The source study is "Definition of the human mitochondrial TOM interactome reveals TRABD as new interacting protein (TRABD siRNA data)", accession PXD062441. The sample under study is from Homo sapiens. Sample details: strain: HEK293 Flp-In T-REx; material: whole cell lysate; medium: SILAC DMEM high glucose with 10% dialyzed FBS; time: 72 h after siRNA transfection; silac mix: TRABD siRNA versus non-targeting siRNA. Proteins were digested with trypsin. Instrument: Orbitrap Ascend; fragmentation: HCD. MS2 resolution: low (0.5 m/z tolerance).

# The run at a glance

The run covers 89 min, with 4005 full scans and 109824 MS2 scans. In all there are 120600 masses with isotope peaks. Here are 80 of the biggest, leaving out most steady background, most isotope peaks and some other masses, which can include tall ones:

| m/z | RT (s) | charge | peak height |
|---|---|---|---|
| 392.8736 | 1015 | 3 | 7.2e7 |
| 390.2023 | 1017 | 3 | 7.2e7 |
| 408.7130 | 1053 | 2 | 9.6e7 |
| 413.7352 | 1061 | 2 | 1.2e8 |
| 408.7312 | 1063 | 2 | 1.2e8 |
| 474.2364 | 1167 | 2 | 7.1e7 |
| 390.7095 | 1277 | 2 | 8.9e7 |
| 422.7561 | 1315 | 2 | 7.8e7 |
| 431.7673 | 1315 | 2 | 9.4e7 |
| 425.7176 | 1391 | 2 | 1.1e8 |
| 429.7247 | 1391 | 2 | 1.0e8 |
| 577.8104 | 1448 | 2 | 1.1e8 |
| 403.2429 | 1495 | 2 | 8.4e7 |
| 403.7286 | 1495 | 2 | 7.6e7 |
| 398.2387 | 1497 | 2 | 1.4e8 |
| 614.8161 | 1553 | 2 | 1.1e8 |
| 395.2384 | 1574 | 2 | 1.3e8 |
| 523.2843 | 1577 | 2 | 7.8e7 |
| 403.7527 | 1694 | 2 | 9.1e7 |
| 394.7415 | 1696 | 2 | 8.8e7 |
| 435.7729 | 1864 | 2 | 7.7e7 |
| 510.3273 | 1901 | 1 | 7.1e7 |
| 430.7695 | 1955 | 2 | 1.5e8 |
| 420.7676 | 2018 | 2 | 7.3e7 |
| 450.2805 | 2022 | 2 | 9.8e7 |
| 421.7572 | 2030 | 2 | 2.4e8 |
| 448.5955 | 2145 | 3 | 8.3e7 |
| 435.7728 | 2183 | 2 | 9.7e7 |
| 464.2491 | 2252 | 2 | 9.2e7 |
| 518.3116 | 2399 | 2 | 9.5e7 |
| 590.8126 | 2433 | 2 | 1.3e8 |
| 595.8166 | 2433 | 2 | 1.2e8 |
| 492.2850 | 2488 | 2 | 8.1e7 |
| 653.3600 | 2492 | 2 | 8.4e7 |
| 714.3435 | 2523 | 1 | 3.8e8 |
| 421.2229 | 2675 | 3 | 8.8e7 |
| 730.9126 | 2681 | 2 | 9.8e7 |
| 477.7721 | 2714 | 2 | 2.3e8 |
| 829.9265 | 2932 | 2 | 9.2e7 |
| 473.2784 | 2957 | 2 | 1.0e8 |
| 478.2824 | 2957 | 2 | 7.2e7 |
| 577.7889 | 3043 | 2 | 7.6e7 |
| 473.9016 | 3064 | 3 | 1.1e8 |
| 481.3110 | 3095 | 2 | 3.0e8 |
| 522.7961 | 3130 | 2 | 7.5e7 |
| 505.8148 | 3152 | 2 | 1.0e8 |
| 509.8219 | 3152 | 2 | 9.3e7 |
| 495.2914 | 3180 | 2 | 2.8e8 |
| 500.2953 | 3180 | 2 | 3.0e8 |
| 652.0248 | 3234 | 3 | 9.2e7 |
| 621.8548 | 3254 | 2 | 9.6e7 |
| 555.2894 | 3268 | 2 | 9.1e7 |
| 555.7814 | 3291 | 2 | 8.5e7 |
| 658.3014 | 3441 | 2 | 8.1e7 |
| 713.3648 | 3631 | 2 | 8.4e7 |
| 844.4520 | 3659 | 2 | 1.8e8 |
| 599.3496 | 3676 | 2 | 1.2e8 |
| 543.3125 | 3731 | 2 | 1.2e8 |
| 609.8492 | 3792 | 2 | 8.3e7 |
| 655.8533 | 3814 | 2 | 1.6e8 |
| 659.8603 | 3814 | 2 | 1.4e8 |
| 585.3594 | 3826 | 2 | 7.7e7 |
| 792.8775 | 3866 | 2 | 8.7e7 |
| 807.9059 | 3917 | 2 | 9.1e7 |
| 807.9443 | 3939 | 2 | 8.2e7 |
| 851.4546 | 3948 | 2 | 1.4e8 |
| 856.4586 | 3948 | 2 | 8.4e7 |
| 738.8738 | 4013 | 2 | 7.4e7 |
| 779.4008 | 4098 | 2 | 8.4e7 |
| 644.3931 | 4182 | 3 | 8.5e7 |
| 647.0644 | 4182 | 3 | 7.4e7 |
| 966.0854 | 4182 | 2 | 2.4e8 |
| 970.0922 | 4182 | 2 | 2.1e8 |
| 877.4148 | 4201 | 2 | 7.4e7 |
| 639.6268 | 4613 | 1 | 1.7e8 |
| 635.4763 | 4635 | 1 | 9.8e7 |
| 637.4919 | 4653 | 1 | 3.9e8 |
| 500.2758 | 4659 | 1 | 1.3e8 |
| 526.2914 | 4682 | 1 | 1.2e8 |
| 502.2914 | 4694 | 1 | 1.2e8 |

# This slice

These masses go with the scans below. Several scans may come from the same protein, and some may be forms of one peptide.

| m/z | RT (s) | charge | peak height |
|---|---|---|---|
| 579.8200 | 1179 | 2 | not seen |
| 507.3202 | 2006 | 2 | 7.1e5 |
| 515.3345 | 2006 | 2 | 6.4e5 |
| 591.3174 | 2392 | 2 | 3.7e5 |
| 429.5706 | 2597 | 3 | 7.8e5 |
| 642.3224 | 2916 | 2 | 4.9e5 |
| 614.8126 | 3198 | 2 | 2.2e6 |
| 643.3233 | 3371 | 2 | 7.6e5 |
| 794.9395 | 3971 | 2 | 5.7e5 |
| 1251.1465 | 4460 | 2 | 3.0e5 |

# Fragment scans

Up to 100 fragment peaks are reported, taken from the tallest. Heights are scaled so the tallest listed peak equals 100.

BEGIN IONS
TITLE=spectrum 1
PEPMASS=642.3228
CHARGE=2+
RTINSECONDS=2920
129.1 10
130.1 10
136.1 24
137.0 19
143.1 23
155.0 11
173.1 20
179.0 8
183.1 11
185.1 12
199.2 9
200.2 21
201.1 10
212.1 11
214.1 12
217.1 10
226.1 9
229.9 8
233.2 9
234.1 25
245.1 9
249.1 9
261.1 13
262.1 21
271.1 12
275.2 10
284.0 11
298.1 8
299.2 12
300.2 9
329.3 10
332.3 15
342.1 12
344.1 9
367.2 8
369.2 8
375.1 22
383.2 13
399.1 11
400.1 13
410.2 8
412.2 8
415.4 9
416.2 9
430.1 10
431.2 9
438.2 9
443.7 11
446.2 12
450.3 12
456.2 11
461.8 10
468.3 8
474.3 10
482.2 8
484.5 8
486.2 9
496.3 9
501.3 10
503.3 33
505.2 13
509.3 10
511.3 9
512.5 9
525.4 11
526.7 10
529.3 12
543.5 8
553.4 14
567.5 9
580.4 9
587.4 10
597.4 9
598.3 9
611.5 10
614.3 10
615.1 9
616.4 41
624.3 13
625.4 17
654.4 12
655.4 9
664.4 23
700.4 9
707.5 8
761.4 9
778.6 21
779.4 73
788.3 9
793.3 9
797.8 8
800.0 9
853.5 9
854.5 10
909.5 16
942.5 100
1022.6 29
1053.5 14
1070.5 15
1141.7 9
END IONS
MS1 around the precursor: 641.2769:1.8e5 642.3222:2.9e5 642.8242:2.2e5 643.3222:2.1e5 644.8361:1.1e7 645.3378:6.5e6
ID: AAAQYYLGNFR(+10)
Confidence in the match: 99%
Peak identities: 136.1 is immonium Y, 143.1 is b2, 185.1 is y1, 214.1 is b3, 332.3 is y2, 446.2 is y3, 503.3 is y4, 505.2 is b5, 616.4 is y5, 779.4 is y6, 942.5 is y7, 1053.5 is y8-NH3, 1070.5 is y8, 1141.7 is y9

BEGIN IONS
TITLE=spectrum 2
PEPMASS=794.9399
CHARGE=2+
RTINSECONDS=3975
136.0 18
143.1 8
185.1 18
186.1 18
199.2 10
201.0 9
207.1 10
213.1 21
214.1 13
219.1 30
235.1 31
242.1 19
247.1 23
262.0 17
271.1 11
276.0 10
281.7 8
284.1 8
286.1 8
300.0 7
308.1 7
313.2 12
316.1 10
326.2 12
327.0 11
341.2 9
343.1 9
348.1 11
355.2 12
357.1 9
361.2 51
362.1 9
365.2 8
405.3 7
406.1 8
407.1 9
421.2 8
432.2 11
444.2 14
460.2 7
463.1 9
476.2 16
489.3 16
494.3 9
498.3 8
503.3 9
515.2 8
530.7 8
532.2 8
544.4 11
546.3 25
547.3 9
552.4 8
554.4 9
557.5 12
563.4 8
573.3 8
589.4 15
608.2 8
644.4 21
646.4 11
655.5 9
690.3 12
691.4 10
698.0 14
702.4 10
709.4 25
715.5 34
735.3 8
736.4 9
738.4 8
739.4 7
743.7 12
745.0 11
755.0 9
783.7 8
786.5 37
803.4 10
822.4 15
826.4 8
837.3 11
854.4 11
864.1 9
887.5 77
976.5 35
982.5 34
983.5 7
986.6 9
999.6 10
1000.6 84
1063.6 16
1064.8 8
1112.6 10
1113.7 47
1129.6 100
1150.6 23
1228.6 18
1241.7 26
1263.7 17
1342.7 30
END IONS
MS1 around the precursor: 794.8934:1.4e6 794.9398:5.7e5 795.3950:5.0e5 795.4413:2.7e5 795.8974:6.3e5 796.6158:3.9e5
ID: YAIQLITAASLVC(cam)R(+10)
Confidence in the match: 99%
Peak identities: 185.1 is y1, 207.1 is a2, 235.1 is b2, 348.1 is b3, 444.2 is y3, 476.2 is b4, 557.5 is y4 or y10++, 589.4 is b5, 644.4 is y5, 702.4 is b6, 715.5 is y6, 786.5 is y7, 803.4 is b7, 887.5 is y8, 1000.6 is y9, 1113.7 is y10, 1241.7 is y11

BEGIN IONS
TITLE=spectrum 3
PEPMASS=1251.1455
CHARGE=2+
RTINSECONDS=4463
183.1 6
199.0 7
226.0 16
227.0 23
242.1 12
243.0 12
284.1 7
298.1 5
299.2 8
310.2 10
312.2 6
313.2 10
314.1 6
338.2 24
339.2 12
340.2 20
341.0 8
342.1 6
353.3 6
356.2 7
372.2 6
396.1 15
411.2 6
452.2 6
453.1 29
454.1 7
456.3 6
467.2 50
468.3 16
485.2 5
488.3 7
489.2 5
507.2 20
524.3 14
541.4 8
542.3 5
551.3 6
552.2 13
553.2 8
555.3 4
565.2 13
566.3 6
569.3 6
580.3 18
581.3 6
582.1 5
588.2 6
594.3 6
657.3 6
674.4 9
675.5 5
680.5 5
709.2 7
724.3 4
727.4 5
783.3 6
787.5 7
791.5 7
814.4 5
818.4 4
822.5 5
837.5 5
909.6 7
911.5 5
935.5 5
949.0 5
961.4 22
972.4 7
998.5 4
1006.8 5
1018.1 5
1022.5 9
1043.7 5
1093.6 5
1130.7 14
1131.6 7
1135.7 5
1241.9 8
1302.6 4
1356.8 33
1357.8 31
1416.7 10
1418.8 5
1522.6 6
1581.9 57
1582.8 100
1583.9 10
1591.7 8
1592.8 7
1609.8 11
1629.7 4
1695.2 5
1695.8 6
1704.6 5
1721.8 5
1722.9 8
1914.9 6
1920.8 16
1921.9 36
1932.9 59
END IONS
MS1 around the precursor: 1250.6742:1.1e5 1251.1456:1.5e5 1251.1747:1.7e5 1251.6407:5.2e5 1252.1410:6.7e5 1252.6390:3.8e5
ID: QGLNGVPILSEEELSLLDEFYK(+8)
Confidence in the match: 98%
Peak identities: 299.2 is b3, 396.1 is b4-NH3, 452.2 is b5-H2O, 453.1 is b5-NH3, 454.1 is b5-NH3 13C, 541.4 is a6, 551.3 is b6-H2O, 552.2 is b6-NH3, 569.3 is b6, 594.3 is y4, 709.2 is y5, 822.5 is y6, 935.5 is y7, 961.4 is b10-H2O, 1022.5 is y8, 1135.7 is y9, 1522.6 is y12, 1591.7 is y13-H2O, 1609.8 is y13, 1722.9 is y14, 1914.9 is y16-H2O, 1932.9 is y16

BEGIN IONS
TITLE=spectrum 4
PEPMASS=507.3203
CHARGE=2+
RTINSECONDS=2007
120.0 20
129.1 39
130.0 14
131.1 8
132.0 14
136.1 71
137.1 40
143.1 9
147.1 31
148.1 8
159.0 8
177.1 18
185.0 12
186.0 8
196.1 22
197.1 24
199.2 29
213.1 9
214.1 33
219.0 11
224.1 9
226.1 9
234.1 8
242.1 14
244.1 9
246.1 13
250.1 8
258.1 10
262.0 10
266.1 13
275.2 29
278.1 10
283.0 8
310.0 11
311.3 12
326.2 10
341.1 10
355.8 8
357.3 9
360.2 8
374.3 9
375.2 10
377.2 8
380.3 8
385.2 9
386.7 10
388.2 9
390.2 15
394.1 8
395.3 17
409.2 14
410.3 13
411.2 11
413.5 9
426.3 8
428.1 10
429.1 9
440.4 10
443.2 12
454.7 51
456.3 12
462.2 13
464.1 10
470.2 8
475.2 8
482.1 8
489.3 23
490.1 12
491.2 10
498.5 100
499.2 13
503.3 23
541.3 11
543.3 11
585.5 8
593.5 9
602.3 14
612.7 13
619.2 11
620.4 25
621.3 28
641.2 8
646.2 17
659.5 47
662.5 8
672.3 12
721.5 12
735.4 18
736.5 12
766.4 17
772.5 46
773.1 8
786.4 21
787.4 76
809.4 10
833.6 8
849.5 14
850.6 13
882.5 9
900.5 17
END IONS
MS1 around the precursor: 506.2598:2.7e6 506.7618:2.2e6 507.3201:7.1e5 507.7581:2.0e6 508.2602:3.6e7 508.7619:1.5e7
ID: QILGVIDKK
Confidence in the match: 99%
Peak identities: 129.1 is y1-H2O, 147.1 is y1, 214.1 is a2, 224.1 is b2-H2O, 242.1 is b2, 275.2 is y2, 390.2 is y3, 498.5 is precursor-H2O++, 503.3 is y4, 602.3 is y5, 659.5 is y6, 772.5 is y7

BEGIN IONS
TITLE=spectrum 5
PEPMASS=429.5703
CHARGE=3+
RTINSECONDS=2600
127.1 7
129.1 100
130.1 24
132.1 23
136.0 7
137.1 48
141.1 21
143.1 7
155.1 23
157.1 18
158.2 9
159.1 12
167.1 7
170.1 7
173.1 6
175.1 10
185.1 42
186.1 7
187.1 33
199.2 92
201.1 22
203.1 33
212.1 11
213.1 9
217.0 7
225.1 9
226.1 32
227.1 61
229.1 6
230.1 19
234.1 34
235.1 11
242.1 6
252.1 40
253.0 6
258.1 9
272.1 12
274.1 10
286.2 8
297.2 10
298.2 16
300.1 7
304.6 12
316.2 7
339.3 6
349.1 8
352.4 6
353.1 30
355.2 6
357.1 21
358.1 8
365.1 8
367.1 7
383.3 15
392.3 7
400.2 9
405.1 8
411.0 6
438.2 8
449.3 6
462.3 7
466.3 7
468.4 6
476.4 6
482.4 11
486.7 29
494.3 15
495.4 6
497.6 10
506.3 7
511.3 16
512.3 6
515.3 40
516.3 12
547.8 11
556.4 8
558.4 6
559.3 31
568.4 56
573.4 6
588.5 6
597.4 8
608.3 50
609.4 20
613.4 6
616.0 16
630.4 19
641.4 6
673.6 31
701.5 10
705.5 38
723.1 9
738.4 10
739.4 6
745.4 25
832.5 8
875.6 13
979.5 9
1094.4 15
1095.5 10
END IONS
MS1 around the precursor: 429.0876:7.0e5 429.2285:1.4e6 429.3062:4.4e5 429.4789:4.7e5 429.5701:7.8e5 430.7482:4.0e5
ID: AWGPGLHGGIVGR(+10)
Confidence in the match: 99%
Peak identities: 159.1 is immonium W, 185.1 is y1, 225.1 is y2-NH3, 230.1 is a2, 242.1 is y2, 258.1 is b2, 297.2 is b3-H2O, 353.1 is y7++, 438.2 is y9++, 486.7 is y10++, 494.3 is y5-NH3, 495.4 is y5-NH3 13C, 511.3 is y5, 512.3 is y5 13C, 515.3 is y11++, 568.4 is y6, 608.3 is y12++, 705.5 is y7, 875.6 is y9

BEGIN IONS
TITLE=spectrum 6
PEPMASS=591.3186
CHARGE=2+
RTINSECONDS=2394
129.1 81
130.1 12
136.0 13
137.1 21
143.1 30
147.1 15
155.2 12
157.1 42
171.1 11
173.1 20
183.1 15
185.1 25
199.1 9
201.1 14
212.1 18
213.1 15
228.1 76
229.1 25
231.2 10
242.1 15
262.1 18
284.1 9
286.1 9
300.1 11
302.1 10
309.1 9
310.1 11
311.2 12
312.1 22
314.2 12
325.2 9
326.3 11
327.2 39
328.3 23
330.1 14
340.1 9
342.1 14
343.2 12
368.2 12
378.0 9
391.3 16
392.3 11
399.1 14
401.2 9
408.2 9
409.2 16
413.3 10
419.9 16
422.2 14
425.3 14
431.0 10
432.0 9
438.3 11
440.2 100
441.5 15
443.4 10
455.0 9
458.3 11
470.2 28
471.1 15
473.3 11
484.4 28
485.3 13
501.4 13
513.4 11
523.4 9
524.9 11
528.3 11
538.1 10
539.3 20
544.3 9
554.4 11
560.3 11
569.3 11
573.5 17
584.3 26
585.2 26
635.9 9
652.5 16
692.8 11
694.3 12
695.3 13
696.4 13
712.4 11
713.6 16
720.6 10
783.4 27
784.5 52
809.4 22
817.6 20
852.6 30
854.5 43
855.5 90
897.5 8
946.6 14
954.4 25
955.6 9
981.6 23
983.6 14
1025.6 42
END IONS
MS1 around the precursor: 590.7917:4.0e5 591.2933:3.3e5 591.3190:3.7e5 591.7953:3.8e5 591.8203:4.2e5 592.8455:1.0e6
ID: VTEAEIVPMGK(+8)
Confidence in the match: 99%
Peak identities: 155.2 is y1, 173.1 is a2, 201.1 is b2, 212.1 is y2, 325.2 is y3-H2O, 327.2 is y6++, 330.1 is b3, 401.2 is b4, 440.2 is y4, 539.3 is y5, 652.5 is y6, 852.6 is y8, 981.6 is y9

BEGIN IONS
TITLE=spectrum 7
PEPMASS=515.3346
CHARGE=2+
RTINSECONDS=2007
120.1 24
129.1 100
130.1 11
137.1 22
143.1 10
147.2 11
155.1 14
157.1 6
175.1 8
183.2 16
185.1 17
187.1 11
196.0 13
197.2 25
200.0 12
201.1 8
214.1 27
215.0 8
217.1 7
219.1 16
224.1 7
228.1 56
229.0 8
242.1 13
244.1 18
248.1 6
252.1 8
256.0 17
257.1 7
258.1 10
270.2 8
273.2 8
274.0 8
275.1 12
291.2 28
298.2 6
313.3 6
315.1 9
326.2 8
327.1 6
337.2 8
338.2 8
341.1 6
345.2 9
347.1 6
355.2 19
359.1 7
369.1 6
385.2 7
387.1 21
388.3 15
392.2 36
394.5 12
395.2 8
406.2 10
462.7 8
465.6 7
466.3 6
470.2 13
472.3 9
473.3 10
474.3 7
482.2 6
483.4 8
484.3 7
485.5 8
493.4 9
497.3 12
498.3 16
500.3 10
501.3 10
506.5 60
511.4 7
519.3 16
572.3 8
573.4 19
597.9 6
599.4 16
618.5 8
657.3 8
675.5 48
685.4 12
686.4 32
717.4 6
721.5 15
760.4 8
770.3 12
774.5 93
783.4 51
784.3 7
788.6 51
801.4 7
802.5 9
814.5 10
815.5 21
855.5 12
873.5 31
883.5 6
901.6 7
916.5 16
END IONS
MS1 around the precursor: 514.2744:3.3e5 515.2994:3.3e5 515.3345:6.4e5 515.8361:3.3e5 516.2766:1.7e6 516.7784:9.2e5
Compared with scan 4, this peptide measures about 16.03 Da heavier. Recurring here: scan 4's b2. Moved by the same mass: that scan's y2 to 291.2, y3 to 406.2, y4 to 519.3, y5 to 618.5, y6 to 675.5.
ID: QILGVIDK(+8)K(+8)
Confidence in the match: 99%
Peak identities: 137.1 is y1-H2O, 155.1 is y1, 214.1 is a2, 224.1 is b2-H2O, 242.1 is b2, 273.2 is y2-H2O, 291.2 is y2, 337.2 is b3-H2O, 355.2 is b3, 395.2 is b4-NH3, 406.2 is y3, 493.4 is b5-H2O, 506.5 is precursor-H2O++, 511.4 is b5, 519.3 is y4, 618.5 is y5, 657.3 is y6-H2O, 675.5 is y6, 721.5 is b7-H2O, 788.6 is y7, 901.6 is y8

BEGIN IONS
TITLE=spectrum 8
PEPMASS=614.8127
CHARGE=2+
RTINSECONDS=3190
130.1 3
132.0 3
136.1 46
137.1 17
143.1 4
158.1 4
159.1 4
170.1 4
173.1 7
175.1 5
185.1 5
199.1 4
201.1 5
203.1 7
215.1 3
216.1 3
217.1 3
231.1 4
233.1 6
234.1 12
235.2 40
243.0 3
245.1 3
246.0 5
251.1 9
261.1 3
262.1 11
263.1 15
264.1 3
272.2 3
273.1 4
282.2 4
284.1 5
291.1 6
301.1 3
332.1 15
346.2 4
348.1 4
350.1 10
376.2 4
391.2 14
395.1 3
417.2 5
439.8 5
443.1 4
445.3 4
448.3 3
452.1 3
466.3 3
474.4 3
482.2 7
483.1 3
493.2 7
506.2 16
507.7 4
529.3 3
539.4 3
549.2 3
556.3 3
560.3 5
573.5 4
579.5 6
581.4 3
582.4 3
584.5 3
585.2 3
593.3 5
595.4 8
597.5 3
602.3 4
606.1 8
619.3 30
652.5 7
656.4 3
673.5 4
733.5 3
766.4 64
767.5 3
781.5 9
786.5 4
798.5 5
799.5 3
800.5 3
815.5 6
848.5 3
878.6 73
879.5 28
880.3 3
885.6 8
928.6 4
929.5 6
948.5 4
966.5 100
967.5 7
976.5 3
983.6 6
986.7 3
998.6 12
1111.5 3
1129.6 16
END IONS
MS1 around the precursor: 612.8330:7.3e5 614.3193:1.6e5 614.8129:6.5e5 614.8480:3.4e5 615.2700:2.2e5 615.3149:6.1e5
ID: VYSLFLDESR
Confidence in the match: 99%
Peak identities: 136.1 is immonium Y, 175.1 is y1, 235.2 is a2, 262.1 is y2, 263.1 is b2, 332.1 is b3-H2O, 350.1 is b3, 391.2 is y3, 445.3 is b4-H2O, 506.2 is y4, 602.3 is y5-NH3, 619.3 is y5, 766.4 is y6, 767.5 is y6 13C, 879.5 is y7, 948.5 is y8-H2O, 966.5 is y8, 1111.5 is y9-H2O, 1129.6 is y9

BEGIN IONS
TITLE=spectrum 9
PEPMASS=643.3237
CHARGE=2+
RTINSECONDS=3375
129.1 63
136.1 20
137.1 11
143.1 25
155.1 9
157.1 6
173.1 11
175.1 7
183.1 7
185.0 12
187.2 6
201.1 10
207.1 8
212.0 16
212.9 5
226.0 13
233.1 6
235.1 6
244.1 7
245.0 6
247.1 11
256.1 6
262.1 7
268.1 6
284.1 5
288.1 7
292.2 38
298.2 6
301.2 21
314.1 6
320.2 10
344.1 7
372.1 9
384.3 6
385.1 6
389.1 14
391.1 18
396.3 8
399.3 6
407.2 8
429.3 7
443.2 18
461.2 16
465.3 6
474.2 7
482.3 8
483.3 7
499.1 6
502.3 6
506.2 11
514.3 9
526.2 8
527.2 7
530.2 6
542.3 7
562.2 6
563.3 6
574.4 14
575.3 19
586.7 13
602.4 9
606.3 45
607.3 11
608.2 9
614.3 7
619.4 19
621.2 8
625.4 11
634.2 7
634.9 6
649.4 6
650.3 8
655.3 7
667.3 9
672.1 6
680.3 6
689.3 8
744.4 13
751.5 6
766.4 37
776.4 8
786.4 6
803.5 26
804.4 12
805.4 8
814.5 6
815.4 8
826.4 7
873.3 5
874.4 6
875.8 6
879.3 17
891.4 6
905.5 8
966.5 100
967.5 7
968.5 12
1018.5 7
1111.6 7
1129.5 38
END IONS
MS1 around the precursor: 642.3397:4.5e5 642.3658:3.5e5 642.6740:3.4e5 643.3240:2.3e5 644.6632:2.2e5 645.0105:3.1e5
Compared with scan 8, this peptide measures about 57.02 Da heavier. Recurring here: that scan's y2, y3, y4, y5, y6, y7, y8 and y9. Moved by the same mass: that scan's b2 to 320.2, b3 to 407.2.
ID: (cam)-VYSLFLDESR
Confidence in the match: 80%
Could also be: something unlisted - 20%
Peak identities: 129.1 is a1, 136.1 is immonium Y, 175.1 is y1, 244.1 is y2-H2O, 262.1 is y2, 292.2 is a2, 320.2 is b2, 389.1 is b3-H2O, 391.1 is y3, 407.2 is b3, 502.3 is b4-H2O, 506.2 is y4, 619.4 is y5, 649.4 is b5-H2O, 667.3 is b5, 766.4 is y6, 879.3 is y7, 966.5 is y8, 967.5 is y8 13C, 1129.5 is y9

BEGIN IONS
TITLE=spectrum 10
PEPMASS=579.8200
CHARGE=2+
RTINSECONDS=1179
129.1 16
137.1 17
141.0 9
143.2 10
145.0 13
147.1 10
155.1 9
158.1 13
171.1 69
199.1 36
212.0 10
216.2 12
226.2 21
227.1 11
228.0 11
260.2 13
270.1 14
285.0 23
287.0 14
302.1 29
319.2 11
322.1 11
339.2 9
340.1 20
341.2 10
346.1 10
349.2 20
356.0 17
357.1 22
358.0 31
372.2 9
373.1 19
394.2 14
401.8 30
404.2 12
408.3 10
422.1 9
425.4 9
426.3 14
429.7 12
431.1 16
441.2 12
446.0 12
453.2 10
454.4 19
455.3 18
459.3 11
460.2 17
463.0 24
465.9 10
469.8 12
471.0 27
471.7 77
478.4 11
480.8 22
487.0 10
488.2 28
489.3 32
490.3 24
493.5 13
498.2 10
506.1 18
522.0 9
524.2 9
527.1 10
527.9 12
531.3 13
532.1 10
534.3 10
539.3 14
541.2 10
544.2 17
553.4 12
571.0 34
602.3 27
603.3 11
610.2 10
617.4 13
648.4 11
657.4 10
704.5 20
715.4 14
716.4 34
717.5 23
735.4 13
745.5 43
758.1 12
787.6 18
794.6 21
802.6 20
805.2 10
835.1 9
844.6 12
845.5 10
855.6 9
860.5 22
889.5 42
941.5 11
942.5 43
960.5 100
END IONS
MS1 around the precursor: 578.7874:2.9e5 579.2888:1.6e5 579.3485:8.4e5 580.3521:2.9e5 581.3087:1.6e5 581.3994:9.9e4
ID: VVASGPGLEHGK(+8)
Confidence in the match: 99%
Peak identities: 155.1 is y1, 171.1 is a2, 199.1 is b2, 212.0 is y2, 270.1 is b3, 339.2 is b4-H2O, 349.2 is y3, 357.1 is b4, 478.4 is y4, 571.0 is precursor-H2O++, 648.4 is y6, 745.5 is y7, 802.6 is y8, 889.5 is y9, 960.5 is y10

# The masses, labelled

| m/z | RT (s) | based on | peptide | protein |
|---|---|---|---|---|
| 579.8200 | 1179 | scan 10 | VVASGPGLEHGK(+8) | FLNB |
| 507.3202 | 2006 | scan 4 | QILGVIDKK | CAPRIN1 |
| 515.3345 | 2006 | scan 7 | QILGVIDK(+8)K(+8) | CAPRIN1 |
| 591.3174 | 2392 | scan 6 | VTEAEIVPMGK(+8) | FLNB |
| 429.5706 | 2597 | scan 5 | AWGPGLHGGIVGR(+10) | FLNB |
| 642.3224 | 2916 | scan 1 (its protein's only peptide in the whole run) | AAAQYYLGNFR(+10) | TTC4 (rests on one peptide) |
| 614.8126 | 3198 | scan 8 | VYSLFLDESR | RUVBL2 |
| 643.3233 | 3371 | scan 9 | (cam)-VYSLFLDESR (uncertain) | RUVBL2, if the peptide is right |
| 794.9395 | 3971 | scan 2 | YAIQLITAASLVC(cam)R(+10) | RUVBL2 |
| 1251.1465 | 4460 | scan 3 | QGLNGVPILSEEELSLLDEFYK(+8) | CAPRIN1 |

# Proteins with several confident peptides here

- Scans 2 and 8: 2 peptides of RuvB-like 2 (RUVBL2, Q9Y230). These scans cover residues 401-414 and 429-438 of its 463 residues. Scan 9 may belong here too.
- Scans 3, 4 and 7: 2 peptides of Caprin-1 (CAPRIN1, Q14444). These scans cover residues 56-64 and 170-191 of its 709 residues.
- Scans 5, 6 and 10: 3 peptides of Filamin-B (FLNB, O75369). These scans cover residues 554-566, 1136-1147 and 2140-2150 of its 2602 residues.